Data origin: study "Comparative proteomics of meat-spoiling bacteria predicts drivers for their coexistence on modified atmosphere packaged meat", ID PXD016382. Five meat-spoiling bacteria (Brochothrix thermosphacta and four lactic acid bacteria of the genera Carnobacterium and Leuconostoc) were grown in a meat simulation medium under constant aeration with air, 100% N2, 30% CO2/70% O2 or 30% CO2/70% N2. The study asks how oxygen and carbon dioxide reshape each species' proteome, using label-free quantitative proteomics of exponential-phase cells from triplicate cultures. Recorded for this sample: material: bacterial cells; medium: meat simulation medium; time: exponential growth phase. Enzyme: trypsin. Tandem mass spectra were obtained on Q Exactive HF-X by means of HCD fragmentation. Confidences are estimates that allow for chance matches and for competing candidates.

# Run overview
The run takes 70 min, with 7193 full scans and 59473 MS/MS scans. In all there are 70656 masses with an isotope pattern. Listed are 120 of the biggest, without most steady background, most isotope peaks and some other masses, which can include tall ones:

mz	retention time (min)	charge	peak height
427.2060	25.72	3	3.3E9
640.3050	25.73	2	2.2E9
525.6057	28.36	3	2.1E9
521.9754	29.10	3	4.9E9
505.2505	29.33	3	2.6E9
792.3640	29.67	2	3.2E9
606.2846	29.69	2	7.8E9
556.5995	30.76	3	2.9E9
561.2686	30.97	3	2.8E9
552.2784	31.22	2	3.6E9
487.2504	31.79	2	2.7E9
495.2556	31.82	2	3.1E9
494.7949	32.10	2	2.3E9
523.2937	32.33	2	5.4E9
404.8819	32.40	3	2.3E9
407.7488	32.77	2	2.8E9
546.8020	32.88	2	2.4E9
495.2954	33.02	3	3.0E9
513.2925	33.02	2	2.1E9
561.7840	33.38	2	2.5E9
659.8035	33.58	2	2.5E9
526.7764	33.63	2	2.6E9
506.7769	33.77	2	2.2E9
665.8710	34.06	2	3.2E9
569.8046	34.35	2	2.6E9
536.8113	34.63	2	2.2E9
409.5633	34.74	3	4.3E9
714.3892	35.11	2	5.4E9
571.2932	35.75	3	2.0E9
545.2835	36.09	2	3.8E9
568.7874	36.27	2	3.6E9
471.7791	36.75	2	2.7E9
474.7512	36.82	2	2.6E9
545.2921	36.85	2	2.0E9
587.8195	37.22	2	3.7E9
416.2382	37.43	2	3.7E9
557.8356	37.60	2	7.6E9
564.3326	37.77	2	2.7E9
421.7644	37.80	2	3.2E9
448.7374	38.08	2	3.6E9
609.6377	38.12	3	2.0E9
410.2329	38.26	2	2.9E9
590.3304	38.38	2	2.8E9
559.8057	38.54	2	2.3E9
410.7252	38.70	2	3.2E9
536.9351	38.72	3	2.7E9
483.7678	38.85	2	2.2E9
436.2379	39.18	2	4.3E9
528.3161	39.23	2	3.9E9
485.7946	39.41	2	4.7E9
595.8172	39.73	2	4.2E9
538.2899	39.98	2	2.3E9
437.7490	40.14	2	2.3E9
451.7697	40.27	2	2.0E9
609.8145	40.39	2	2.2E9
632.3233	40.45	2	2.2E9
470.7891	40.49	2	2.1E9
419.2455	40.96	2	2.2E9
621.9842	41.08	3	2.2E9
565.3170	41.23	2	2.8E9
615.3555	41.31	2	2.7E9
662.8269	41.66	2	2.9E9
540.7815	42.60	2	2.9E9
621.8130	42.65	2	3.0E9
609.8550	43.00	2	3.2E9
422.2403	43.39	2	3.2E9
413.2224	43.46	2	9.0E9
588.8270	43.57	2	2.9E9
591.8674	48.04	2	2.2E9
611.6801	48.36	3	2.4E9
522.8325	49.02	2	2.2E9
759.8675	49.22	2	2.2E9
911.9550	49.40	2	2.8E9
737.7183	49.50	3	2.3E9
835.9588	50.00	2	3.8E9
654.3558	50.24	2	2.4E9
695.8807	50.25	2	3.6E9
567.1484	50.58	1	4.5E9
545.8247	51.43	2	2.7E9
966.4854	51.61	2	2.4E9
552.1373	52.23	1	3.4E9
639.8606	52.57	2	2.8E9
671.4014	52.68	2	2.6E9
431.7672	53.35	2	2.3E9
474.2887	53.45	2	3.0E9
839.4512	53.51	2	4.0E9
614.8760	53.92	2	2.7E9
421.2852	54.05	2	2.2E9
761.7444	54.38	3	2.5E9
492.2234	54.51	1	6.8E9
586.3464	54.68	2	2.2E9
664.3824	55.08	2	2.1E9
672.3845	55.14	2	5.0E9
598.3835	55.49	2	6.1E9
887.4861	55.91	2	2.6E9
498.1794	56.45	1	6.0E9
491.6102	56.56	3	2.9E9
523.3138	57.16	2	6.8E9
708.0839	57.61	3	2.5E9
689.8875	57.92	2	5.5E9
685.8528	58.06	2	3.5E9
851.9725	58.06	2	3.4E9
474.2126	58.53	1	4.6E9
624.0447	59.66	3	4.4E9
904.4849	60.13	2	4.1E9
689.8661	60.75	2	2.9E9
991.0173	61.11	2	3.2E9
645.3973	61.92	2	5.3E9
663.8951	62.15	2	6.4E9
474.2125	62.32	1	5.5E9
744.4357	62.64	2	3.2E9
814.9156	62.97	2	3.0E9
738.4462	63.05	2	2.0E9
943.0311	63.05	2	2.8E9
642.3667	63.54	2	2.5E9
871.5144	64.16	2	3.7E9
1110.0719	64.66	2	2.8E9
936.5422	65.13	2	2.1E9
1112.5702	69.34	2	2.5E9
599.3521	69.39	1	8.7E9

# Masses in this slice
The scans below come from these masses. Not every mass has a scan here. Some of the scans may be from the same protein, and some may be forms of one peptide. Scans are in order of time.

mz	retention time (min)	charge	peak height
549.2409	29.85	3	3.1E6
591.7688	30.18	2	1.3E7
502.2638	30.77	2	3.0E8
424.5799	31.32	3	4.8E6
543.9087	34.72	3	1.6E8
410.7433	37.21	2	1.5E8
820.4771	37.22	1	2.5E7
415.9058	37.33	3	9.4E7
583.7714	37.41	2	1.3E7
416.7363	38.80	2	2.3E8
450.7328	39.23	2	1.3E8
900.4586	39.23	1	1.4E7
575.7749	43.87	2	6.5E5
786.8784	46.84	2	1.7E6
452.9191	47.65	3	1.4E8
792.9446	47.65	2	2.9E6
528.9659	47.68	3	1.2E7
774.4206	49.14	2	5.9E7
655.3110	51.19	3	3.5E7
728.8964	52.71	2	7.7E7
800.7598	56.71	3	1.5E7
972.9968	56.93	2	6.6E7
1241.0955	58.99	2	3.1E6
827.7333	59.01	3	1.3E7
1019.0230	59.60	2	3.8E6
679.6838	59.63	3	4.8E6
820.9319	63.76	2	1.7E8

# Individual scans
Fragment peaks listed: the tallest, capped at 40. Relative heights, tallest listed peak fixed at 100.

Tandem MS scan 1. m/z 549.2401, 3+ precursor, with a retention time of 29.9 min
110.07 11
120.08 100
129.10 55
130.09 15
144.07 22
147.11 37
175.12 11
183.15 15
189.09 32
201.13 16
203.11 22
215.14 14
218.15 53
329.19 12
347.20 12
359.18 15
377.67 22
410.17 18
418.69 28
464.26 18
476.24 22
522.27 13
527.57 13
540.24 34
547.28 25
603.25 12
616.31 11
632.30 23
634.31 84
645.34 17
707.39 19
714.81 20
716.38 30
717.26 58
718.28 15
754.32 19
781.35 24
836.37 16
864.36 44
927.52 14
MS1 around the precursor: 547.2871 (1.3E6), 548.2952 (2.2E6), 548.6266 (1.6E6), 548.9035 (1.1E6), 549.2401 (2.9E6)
Shortlist:
1. DTDRDNFM[+15.9949]SAEEAK isolated at M+1, probability 90%
Fragment ions:
mz,ion
120.08,F immonium
634.31,y6
129.10,y1-18
218.15,y2
864.36,b7
147.11,y1
189.09,a2
547.28,y5
781.35,y7
476.24,y4
714.81,y12(2+)
201.13,y2-17
836.37,a7
130.09,y1-17
527.57,precursor-64(3+)
329.19,y3-18
603.25,b5
347.20,y3
616.31,y6-18

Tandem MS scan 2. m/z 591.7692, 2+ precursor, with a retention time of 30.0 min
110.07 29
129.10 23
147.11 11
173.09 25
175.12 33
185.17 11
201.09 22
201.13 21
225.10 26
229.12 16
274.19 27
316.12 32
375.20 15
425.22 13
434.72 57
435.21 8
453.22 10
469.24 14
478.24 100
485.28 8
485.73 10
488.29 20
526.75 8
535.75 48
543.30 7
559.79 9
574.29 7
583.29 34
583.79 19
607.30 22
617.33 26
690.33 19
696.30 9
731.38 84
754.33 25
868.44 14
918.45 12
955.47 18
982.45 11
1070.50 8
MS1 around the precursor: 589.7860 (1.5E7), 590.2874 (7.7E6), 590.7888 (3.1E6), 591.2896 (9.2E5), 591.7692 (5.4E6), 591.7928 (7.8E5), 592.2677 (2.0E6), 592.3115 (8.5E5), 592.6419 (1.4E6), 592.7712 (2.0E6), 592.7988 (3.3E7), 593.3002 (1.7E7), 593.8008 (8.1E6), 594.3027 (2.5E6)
Shortlist:
1. AEDIM[+15.9949]AM[+15.9949]DVR, probability 99%
Fragment ions:
mz,ion
175.12,y1
316.12,b3
274.19,y2
173.09,a2
754.33,y6
607.30,y5
201.09,b2
690.33,y6-64
918.45,y8-64
982.45,y8
543.30,y5-64

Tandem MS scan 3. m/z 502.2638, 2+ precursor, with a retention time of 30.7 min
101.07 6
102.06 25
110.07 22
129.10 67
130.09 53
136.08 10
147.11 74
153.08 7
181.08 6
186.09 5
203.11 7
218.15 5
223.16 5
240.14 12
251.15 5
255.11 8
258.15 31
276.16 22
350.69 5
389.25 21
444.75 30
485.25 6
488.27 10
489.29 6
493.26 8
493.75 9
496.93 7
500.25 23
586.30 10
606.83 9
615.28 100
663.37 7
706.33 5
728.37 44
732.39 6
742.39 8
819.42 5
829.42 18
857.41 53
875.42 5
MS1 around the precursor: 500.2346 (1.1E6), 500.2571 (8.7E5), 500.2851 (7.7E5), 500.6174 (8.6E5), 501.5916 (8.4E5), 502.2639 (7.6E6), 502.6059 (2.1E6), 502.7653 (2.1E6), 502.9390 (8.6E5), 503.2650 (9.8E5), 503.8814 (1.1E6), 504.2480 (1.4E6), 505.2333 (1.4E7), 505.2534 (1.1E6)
Shortlist:
1. DRLDDIEK, probability 99%
Fragment ions:
mz,ion
615.28,b5
147.11,y1
129.10,y1-18
130.09,y1-17
857.41,b7
728.37,b6
258.15,y2-18
444.75,y7(2+)
102.06,E immonium
500.25,b4
276.16,y2
389.25,y3
829.42,a7
493.75,precursor-17(2+)
493.26,precursor-18(2+)
255.11,b2-17
732.39,y6

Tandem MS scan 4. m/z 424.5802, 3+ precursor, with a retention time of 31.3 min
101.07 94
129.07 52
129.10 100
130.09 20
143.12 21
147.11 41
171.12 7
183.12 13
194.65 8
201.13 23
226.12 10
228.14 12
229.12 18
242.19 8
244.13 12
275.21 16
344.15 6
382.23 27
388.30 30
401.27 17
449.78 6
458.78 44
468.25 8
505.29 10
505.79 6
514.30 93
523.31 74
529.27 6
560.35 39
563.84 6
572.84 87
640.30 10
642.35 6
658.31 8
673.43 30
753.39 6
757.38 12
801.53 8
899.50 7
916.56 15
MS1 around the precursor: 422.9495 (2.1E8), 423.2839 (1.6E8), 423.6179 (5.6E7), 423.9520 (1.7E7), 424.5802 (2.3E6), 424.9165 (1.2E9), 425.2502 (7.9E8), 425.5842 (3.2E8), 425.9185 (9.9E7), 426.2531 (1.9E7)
Shortlist: unidentified

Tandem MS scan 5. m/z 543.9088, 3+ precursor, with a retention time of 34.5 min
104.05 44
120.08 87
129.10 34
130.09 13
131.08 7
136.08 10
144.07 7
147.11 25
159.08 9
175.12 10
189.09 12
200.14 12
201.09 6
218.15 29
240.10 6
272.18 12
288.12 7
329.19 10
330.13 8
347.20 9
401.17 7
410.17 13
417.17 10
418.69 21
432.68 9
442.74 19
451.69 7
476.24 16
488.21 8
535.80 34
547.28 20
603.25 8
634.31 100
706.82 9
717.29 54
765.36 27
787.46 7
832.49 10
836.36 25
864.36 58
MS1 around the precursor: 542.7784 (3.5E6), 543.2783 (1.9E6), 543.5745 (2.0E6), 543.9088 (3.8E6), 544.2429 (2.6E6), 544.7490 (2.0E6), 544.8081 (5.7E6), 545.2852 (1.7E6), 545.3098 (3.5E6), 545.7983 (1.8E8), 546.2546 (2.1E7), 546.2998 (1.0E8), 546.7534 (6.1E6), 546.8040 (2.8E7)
Shortlist:
1. DTDRDNFMSAEEAK isolated at M+1, probability 90%
Fragment ions:
mz,ion
634.31,y6
120.08,F immonium
864.36,b7
717.29,b6
104.05,M immonium
129.10,y1-18
218.15,y2
765.36,y7
147.11,y1
836.36,a7
547.28,y5
476.24,y4
130.09,y1-17
200.14,y2-18
189.09,a2
329.19,y3-18
417.17,int SAEE
159.08,int SA
432.68,b7(2+)
347.20,y3
706.82,y12(2+)
603.25,b5
330.13,int AEE
288.12,int SAE
131.08,int SA-28
201.09,int AE

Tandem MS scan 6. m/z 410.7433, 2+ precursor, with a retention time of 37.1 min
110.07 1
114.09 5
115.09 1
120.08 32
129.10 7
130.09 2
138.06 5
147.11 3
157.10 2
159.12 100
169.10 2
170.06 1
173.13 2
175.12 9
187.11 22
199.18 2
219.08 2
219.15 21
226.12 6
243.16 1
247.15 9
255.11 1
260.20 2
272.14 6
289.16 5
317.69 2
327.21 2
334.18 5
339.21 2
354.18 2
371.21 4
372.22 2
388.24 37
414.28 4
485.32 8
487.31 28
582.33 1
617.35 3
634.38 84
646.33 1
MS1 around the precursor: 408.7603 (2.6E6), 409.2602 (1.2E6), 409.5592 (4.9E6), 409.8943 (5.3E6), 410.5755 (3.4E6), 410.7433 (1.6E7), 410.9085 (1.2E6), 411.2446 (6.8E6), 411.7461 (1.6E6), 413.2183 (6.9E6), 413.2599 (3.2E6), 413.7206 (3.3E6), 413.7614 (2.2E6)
Shortlist:
1. SVFVVNR, probability 99%
Fragment ions:
mz,ion
159.12,a2
634.38,y5
388.24,y3
120.08,F immonium
487.31,y4
187.11,b2
219.15,int VF-28
247.15,int VF
175.12,y1
272.14,y2-17
289.16,y2
334.18,b3
371.21,y3-17
617.35,y5-17
169.10,b2-18
317.69,y5(2+)

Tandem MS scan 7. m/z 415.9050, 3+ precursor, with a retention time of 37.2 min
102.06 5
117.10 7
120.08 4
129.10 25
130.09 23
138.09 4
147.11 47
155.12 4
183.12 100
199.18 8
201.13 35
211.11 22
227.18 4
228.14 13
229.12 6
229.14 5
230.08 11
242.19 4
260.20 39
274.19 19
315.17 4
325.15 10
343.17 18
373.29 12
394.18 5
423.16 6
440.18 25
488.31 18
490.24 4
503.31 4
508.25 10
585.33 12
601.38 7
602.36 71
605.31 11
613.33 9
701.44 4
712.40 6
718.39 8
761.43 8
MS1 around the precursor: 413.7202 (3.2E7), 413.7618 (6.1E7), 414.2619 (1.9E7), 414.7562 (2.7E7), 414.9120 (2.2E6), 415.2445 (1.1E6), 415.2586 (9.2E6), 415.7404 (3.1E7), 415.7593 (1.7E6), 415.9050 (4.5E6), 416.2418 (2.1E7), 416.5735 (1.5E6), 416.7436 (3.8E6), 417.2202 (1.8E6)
Shortlist:
1. VGEKAPEFQLK, probability 45%
Fragment ions:
mz,ion
147.11,y1
260.20,y2
129.10,a2
130.09,y1-17
761.43,y6
120.08,F immonium

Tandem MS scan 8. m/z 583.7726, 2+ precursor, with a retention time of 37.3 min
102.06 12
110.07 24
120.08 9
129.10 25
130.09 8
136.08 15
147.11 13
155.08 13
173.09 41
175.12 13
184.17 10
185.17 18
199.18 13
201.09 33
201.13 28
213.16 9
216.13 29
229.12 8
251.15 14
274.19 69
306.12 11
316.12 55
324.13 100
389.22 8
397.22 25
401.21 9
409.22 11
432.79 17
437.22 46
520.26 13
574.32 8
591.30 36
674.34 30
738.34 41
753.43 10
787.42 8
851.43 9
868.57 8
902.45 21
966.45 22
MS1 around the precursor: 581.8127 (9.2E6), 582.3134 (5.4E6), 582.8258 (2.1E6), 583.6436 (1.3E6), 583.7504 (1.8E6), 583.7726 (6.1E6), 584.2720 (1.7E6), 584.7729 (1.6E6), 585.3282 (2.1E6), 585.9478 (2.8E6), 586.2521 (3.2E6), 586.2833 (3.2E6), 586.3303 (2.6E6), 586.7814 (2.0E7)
Relative to scan 2, the neutral mass is about 15.99 Da lighter. Recurring here: that scan's b2, b3, y1 and y2. Shifted by that mass: that scan's y5 to 591.30, y6 to 738.34, y8 to 966.45.
Shortlist:
1. AEDIM[+15.9949]AMDVR, probability 99%
Fragment ions:
mz,ion
274.19,y2
316.12,b3
738.34,y6
173.09,a2
591.30,y5
201.09,b2
674.34,y6-64
966.45,y8
902.45,y8-64
175.12,y1
520.26,y4
102.06,E immonium
851.43,y7
389.22,y3

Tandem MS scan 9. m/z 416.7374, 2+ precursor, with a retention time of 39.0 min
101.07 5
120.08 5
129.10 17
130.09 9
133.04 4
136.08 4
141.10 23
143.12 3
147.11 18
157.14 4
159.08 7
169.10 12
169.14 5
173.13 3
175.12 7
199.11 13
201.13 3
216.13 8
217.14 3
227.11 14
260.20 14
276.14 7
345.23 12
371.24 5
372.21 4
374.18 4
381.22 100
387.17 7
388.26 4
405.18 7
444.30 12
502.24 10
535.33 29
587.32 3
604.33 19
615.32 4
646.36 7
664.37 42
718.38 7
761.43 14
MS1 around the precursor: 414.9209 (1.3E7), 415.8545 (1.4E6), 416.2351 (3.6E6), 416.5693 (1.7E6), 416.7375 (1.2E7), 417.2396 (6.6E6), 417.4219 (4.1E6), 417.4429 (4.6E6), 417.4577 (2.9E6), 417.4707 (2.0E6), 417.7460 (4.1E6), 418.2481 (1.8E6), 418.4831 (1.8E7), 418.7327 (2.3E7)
Shortlist:
1. APEFQLK, probability 99%
Fragment ions:
mz,ion
381.22,y6(2+)
664.37,y5
535.33,y4
141.10,a2
147.11,y1
129.10,y1-18
260.20,y2
761.43,y6
227.11,int PE
199.11,int PE-28
169.10,b2
502.24,int PEFQ
130.09,y1-17
646.36,y5-18
276.14,int FQ
405.18,int EFQ
387.17,int EFQ-18
101.07,Q immonium
371.24,y3-17
120.08,F immonium
374.18,int PEF
615.32,int PEFQL
372.21,y6-18(2+)
388.26,y3

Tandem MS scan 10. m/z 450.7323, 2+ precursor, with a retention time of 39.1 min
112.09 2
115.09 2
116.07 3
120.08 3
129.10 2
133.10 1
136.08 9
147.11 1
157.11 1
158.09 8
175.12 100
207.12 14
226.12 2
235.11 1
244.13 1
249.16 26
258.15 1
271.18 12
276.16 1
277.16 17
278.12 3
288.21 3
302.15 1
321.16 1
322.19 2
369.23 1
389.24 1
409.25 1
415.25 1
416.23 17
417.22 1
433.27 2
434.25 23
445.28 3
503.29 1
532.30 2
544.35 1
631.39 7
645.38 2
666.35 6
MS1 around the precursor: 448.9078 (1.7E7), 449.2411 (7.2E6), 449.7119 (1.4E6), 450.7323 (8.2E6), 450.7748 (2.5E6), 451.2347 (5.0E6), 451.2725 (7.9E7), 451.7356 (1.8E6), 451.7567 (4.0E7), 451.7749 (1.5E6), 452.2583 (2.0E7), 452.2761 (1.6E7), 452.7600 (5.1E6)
Shortlist:
1. SFYNLEK, probability 90%
Fragment ions:
mz,ion
207.12,a2
136.08,Y immonium
666.35,y5
120.08,F immonium
129.10,y1-18
276.16,y2
147.11,y1
503.29,y4
258.15,y2-18
235.11,b2

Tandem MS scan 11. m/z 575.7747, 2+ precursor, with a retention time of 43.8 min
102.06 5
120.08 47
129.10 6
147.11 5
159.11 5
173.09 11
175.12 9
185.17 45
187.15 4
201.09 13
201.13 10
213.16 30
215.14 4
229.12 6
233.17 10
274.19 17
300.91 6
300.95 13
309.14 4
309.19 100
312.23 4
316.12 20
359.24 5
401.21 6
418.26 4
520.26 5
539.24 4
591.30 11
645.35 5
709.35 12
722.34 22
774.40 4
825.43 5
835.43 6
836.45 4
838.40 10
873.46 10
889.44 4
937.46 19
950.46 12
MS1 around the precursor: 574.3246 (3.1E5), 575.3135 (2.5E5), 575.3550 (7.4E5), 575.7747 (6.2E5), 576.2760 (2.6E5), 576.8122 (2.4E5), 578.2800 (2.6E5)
Compared with scan 8, this peptide measures about 16.00 Da lighter. Recurring here: that scan's b2, b3, y1, y2, y4 and y5. Shifted by that mass: that scan's y6 to 722.34, y7 to 835.43, y8 to 950.46.
Shortlist:
1. AEDIMAMDVR, probability 99%
Fragment ions:
mz,ion
722.34,y6
316.12,b3
274.19,y2
201.09,b2
950.46,y8
591.30,y5
173.09,a2
175.12,y1
835.43,y7
520.26,y4
102.06,E immonium
Probably mixed in: VIVEGINM[+15.9949]MK (2+), giving y1 147.11, b2 213.16, b3 312.23, y4 539.24, y6 709.35, y8 937.46

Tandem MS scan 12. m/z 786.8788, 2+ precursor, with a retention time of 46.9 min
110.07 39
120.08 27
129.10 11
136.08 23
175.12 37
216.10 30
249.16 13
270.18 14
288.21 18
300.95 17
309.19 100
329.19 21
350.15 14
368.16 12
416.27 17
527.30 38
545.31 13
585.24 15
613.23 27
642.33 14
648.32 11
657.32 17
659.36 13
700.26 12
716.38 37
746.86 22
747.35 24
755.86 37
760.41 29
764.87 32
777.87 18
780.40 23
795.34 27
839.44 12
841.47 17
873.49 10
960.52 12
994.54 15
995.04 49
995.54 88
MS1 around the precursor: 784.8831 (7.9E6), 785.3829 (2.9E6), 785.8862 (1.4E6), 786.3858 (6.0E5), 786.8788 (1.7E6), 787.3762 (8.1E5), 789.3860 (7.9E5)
Shortlist: no peptide assigned

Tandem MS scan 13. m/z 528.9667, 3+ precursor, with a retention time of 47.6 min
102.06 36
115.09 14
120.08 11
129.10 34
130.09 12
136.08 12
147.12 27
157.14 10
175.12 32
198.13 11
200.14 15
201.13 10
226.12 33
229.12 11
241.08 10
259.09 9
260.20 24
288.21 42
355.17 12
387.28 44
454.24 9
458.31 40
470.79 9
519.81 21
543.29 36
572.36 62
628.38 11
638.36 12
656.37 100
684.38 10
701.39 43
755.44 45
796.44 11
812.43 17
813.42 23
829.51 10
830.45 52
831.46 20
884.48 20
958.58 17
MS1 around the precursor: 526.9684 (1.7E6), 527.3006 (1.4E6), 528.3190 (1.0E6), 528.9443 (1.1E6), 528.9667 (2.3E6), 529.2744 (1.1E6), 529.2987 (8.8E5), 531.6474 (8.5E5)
Shortlist:
1. KGVEELVEENAVLR, probability 99%
Fragment ions:
mz,ion
656.37,b6
572.36,y5
830.45,y7
755.44,b7
387.28,y3
288.21,y2
458.31,y4
102.06,E immonium
543.29,b5
175.12,y1
813.42,y7-17
884.48,b8
812.43,y7-18
638.36,b6-18
229.12,int VE
628.38,a6
684.38,y6-17
201.13,int VE-28
241.08,int EE-18
259.09,int EE

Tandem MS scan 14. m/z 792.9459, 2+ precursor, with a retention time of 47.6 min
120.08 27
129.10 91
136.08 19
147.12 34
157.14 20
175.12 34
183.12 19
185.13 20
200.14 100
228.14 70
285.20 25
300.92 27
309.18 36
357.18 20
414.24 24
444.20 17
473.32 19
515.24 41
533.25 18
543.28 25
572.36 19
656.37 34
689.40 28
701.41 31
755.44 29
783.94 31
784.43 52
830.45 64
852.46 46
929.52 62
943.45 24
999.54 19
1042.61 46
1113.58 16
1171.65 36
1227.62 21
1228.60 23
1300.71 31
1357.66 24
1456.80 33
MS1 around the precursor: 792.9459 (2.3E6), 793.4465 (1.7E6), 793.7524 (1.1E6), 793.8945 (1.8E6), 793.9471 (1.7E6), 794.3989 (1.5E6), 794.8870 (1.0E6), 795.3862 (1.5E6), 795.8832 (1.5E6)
Same neutral mass as scan 13, in a different charge state and at about the same time. Shared peaks include that scan's b5, b6, b7, y1, y5 and y7.
Shortlist:
1. KGVEELVEENAVLR, probability 99%
Fragment ions:
mz,ion
830.45,y7
929.52,y8
784.43,precursor-17(2+)
1042.61,y9
1171.65,y10
656.37,b6
175.12,y1
1456.80,y13
783.94,precursor-18(2+)
701.41,y6
1300.71,y11
755.44,b7
285.20,b3
543.28,b5
414.24,b4
572.36,y5

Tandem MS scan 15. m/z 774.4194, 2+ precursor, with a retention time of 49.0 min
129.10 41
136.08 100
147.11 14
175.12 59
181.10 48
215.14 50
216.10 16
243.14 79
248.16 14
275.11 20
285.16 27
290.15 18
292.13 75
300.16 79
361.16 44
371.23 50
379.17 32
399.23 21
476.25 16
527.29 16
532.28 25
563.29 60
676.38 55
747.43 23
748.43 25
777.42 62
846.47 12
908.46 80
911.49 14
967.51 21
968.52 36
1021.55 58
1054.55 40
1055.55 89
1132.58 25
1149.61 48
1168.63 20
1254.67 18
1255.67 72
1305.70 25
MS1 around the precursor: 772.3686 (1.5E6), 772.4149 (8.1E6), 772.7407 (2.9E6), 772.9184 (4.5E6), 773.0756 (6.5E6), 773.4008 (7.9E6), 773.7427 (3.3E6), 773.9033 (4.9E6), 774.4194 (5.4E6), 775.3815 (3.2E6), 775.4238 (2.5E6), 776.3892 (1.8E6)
Shortlist:
1. LEGVQLMTISNNTK, probability 99%
Fragment ions:
mz,ion
1055.55,b10-17
908.46,y8
300.16,b3
243.14,b2
777.42,y7
563.29,y5
1021.55,y9
215.14,a2
371.23,a4
1149.61,y10
129.10,y1-18
285.16,int GVQ
1132.58,y10-17
1305.70,y12
399.23,b4
527.29,b5
216.10,int NT
476.25,y4
147.11,y1
248.16,y2
Probably mixed in: YQSISGYAPSFAVR (2+), giving y1 175.12, b2 292.13, b3 379.17, y7 747.43, y9 967.51, y10 1054.55, y12 1254.67

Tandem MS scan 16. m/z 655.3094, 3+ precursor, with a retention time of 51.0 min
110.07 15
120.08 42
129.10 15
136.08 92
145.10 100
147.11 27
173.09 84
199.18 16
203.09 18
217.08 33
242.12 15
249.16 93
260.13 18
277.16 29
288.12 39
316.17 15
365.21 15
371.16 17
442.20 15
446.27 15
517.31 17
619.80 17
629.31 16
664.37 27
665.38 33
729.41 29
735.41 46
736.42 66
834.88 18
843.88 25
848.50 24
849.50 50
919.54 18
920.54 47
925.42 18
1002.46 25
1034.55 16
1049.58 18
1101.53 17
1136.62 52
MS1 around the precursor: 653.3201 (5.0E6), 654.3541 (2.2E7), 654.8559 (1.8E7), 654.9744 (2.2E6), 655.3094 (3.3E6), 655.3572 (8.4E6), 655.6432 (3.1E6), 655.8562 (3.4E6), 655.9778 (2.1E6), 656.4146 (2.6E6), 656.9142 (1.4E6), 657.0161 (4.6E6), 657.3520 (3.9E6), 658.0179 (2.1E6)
Shortlist:
1. LYEDGFHVC[+57.0215]NVFYGSR isolated at M+1, probability 90%
Fragment ions:
mz,ion
249.16,a2
136.08,Y immonium
120.08,F immonium
277.16,b2
1002.46,y8
843.88,y14(2+)
925.42,y15(2+)
834.88,y14-18(2+)
1101.53,y9
619.80,y10(2+)
629.31,y5
110.07,H immonium

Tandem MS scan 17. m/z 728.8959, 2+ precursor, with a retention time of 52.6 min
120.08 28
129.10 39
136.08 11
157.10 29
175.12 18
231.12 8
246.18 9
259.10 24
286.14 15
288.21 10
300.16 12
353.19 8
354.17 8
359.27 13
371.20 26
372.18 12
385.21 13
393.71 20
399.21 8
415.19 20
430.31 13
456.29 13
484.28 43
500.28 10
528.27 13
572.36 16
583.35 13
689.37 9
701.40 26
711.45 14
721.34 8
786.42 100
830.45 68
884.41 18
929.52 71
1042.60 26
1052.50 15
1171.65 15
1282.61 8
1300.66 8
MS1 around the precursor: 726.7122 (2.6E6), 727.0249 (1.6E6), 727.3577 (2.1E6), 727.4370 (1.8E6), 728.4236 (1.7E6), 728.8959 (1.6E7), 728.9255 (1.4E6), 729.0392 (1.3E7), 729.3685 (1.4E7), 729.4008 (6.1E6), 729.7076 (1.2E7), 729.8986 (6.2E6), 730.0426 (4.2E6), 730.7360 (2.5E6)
Compared with scan 14, this peptide measures about 128.10 Da lighter. Recurring here: scan 14's y1, y5, y6, y7, y8, y9 and y10. Shifted by that mass: scan 14's b3 to 157.10 (b2 here), b4 to 286.14 (b3 here), b5 to 415.19 (b4 here), b6 to 528.27 (b5 here).
Shortlist:
1. GVEELVEENAVLR, probability 99%
Fragment ions:
mz,ion
929.52,y8
830.45,y7
129.10,a2
157.10,b2
1042.60,y9
701.40,y6
259.10,int EE
415.19,b4
175.12,y1
572.36,y5
286.14,b3
1052.50,b10-18
1171.65,y10
528.27,b5
372.18,int EEL
288.21,y2
500.28,a5

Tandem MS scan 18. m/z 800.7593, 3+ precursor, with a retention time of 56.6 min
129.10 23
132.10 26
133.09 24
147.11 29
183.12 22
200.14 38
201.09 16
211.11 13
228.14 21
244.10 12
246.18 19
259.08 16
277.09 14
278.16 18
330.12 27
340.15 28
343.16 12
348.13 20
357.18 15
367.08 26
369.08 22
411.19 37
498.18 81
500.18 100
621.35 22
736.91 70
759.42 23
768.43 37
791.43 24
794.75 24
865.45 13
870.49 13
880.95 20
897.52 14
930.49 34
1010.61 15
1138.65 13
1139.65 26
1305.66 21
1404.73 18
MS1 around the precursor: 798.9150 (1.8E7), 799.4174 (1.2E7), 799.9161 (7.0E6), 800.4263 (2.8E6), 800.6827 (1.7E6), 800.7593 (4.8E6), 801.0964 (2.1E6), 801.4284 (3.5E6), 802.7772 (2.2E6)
Shortlist:
1. QVEAIVNEIVDQEEMAKVEVK, probability 90%
Fragment ions:
mz,ion
200.14,a2
411.19,b4-17
930.49,y16(2+)
147.11,y1
340.15,b3-17
794.75,precursor-18(3+)
129.10,y1-18
228.14,b2
1305.66,y11
880.95,y15(2+)
246.18,y2
1404.73,y12
357.18,b3
211.11,b2-17
865.45,b8-18
343.16,int VNE

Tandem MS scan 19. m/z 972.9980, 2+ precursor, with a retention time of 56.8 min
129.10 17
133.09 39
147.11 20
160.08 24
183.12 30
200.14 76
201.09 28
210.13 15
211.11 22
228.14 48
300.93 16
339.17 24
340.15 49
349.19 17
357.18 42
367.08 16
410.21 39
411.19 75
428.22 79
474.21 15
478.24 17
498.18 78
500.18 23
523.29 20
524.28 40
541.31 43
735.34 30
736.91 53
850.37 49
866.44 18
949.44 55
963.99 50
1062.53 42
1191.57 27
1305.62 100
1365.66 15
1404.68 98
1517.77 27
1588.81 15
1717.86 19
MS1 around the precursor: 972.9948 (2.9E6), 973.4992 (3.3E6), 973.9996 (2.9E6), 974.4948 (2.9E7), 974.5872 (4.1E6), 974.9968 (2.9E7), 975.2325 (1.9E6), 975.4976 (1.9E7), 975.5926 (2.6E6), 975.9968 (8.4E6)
Against scan 18, the neutral mass is about 455.27 Da lighter. The peaks in common include scan 18's b2, b3 and y1. Moved by the same mass: scan 18's y11 to 850.37 (y7 here), y12 to 949.44 (y8 here).
Shortlist:
1. QVEAIVNEIVDQEEMAK, probability 99%
Fragment ions:
mz,ion
1305.62,y11
1404.68,y12
428.22,b4
200.14,a2
411.19,b4-17
949.44,y8
963.99,precursor-18(2+)
340.15,b3-17
850.37,y7
228.14,b2
541.31,b5
1062.53,y9
357.18,b3
524.28,b5-17
410.21,b4-18
735.34,y6
201.09,int EA
1191.57,y10
1517.77,y13
339.17,b3-18
211.11,b2-17
147.11,y1
523.29,b5-18
1717.86,y15
866.44,b8-17
349.19,y3
129.10,y1-18
478.24,y4
1588.81,y14
210.13,b2-18

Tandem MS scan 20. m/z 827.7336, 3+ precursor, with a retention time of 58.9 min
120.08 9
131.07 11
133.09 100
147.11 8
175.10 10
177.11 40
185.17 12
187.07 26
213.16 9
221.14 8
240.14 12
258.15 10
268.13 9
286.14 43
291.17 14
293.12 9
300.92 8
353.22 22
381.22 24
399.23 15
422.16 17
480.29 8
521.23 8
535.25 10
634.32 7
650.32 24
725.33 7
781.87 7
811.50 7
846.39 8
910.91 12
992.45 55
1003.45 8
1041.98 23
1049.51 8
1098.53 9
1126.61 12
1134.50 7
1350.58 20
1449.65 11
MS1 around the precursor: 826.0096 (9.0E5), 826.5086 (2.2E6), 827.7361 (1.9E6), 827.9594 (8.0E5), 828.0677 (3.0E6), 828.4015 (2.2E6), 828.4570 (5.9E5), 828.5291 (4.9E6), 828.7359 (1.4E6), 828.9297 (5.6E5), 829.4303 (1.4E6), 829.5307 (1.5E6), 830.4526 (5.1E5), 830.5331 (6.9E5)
Shortlist:
1. EGVLVYEEIVSEMSHEPNYEK, probability 99%
Fragment ions:
mz,ion
992.45,y16(2+)
286.14,b3
187.07,b2
650.32,y5
381.22,b4-18
1041.98,y17(2+)
1350.58,y11
422.16,int YEE
399.23,b4
910.91,y15(2+)
185.17,int VL-28
1449.65,y12
258.15,a3
535.25,int YEEI
213.16,int VL
293.12,int YE
1098.53,y18(2+)
268.13,b3-18
480.29,b5-18
1003.45,y8
846.39,y14(2+)
521.23,int VYEE
147.11,y1
725.33,y12(2+)
781.87,y13(2+)
1134.50,y9

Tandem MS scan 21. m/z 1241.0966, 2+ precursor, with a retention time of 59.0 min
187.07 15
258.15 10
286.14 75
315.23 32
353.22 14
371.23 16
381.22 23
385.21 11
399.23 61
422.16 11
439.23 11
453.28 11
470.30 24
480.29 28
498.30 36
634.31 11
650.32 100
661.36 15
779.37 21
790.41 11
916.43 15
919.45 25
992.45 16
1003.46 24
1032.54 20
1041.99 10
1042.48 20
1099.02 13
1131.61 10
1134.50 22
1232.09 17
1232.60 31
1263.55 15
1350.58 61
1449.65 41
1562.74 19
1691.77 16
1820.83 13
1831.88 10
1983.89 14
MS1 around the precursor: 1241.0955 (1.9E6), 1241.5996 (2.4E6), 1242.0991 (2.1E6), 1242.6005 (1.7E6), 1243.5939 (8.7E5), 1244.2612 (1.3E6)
The same neutral mass as scan 20, at another charge and at about the same time. Shared peaks include that scan's b4, y5, y8, y9, y11, y12, y16(2+) and y17(2+).
Shortlist:
1. EGVLVYEEIVSEMSHEPNYEK, probability 99%
Fragment ions:
mz,ion
650.32,y5
286.14,b3
1350.58,y11
399.23,b4
1449.65,y12
498.30,b5
1232.60,precursor-18(2+) 13C
480.29,b5-18
919.45,b8
1003.46,y8
470.30,a5
381.22,b4-18
1134.50,y9
779.37,y6
1032.54,b9
1562.74,y13
1232.09,precursor-18(2+)
1691.77,y14
992.45,y16(2+)
371.23,a4
661.36,b6
916.43,y7
1263.55,y10
187.07,b2
1983.89,y16
1820.83,y15
439.23,y3
422.16,int YEE
790.41,b7
258.15,a3
1831.88,b16
1041.99,y17(2+)
1131.61,b10

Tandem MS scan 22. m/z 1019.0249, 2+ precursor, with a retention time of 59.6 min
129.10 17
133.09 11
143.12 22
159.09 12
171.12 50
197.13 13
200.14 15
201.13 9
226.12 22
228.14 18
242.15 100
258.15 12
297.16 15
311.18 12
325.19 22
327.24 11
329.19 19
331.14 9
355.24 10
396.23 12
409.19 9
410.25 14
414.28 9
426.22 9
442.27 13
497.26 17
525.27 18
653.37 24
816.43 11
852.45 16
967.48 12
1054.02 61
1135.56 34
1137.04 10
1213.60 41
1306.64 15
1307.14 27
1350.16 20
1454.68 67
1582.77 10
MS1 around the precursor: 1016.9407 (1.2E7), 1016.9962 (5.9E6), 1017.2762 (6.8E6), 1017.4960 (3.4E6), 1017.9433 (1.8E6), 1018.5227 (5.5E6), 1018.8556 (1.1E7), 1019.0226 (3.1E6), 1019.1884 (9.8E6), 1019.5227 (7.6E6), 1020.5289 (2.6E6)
Shortlist:
1. NISILADYFVVMHGNSEK, probability 60%
Fragment ions:
mz,ion
228.14,b2
297.16,b3-18
200.14,a2
410.25,b4-18
258.15,y2-18

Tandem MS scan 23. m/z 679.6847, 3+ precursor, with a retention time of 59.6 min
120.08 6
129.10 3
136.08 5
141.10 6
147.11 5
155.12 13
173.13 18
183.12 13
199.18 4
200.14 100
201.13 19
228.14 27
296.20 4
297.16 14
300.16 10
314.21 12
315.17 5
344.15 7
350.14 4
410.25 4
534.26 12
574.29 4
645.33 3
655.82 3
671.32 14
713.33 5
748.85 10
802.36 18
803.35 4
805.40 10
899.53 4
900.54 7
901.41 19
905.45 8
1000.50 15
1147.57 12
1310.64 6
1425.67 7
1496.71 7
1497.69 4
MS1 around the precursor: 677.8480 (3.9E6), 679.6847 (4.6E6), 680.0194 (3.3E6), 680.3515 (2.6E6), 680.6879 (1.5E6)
Shortlist:
1. NISILADYFVVMHGNSEK, probability 99%
Fragment ions:
mz,ion
200.14,a2
228.14,b2
201.13,int IS
173.13,int IS-28
802.36,y7
1000.50,y9
297.16,b3-18
671.32,y6
183.12,int IS-18
1147.57,y10
314.21,int ISI
534.26,y5
300.16,int LAD
748.85,y13(2+)
805.40,y14(2+)
905.45,y16(2+)
1496.71,y13
1425.67,y12
1310.64,y11
120.08,F immonium
136.08,Y immonium
315.17,b3
147.11,y1
713.33,y12(2+)
296.20,int ISI-18
350.14,int ADY
574.29,y10(2+)
655.82,y11(2+)
129.10,y1-18

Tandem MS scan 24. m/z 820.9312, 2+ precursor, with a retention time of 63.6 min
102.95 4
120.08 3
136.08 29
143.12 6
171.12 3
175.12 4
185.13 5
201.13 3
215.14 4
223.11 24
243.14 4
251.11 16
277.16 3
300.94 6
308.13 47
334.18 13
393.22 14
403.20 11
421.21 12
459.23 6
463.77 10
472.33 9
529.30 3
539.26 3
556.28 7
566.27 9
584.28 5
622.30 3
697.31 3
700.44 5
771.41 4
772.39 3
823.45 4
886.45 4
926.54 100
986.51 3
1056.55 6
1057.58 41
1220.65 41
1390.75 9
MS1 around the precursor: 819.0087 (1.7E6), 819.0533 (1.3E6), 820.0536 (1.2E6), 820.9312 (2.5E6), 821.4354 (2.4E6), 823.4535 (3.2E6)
Shortlist:
1. SYGLYMPELDLLAR, probability 99%
Fragment ions:
mz,ion
926.54,y8
308.13,b3
1057.58,y9
1220.65,y10
136.08,Y immonium
223.11,a2
251.11,b2
393.22,a4
334.18,int YGL
421.21,b4
403.20,b4-18
463.77,y8(2+)
472.33,y4
566.27,b5-18
1390.75,y12
556.28,a5
143.12,int GL-28
185.13,int LA
584.28,b5
700.44,y6
175.12,y1
215.14,int EL-28
243.14,int EL
277.16,int LY
171.12,int GL
697.31,b6-18
529.30,y9(2+)

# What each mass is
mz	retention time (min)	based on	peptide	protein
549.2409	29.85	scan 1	DTDRDNFM[+15.9949]SAEEAK isolated at M+1	clpP
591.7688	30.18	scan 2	AEDIM[+15.9949]AM[+15.9949]DVR	rsfS
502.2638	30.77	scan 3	DRLDDIEK	yabA
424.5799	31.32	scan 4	unknown	-
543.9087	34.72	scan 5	DTDRDNFMSAEEAK isolated at M+1	clpP
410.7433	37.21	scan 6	SVFVVNR	Lipid hydroperoxide peroxidase (A0A7Z8CWE8)
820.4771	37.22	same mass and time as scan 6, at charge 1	SVFVVNR	Lipid hydroperoxide peroxidase (A0A7Z8CWE8)
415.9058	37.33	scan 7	VGEKAPEFQLK (only a guess)	Lipid hydroperoxide peroxidase (A0A7Z8CWE8), if the peptide is right
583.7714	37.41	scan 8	AEDIM[+15.9949]AMDVR	rsfS
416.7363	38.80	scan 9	APEFQLK	Lipid hydroperoxide peroxidase (A0A7Z8CWE8)
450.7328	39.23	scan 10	SFYNLEK	rsfS
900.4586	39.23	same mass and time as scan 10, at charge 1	SFYNLEK	rsfS
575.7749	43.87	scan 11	AEDIMAMDVR	rsfS
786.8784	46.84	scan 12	unknown	-
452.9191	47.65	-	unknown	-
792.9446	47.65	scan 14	KGVEELVEENAVLR	yabA
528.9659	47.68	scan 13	KGVEELVEENAVLR	yabA
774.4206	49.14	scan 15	LEGVQLMTISNNTK	Lipid hydroperoxide peroxidase (A0A7Z8CWE8)
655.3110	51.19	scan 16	LYEDGFHVC[+57.0215]NVFYGSR isolated at M+1	yabA
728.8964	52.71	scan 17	GVEELVEENAVLR	yabA
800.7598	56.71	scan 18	QVEAIVNEIVDQEEMAKVEVK	rsfS
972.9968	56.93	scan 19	QVEAIVNEIVDQEEMAK	rsfS
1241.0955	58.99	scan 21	EGVLVYEEIVSEMSHEPNYEK	Lipid hydroperoxide peroxidase (A0A7Z8CWE8)
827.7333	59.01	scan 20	EGVLVYEEIVSEMSHEPNYEK	Lipid hydroperoxide peroxidase (A0A7Z8CWE8)
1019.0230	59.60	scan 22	NISILADYFVVMHGNSEK (uncertain)	rsfS, if the peptide is right
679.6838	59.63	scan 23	NISILADYFVVMHGNSEK	rsfS
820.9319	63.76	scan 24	SYGLYMPELDLLAR	Lipid hydroperoxide peroxidase (A0A7Z8CWE8)

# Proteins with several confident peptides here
- Scans 2, 8, 10, 11, 18, 19 and 23: 5 peptides of Ribosomal silencing factor RsfS (rsfS, A0A4R9CG35). These scans cover residues 31-79 and 108-114 of its 129 residues. Scan 22 may belong here too.
- Scans 3, 13, 14, 16 and 17: 4 peptides of Replication initiation control protein YabA (yabA, A0A2R8A3D8). These scans cover residues 29-42, 50-57 and 80-95 of its 114 residues.
- Scans 6, 9, 15, 20, 21 and 24: 5 peptides of Lipid hydroperoxide peroxidase (CKN69_11900, A0A7Z8CWE8). These scans cover residues 23-29, 73-86 and 113-154 of its 166 residues. Scan 7 may belong here too.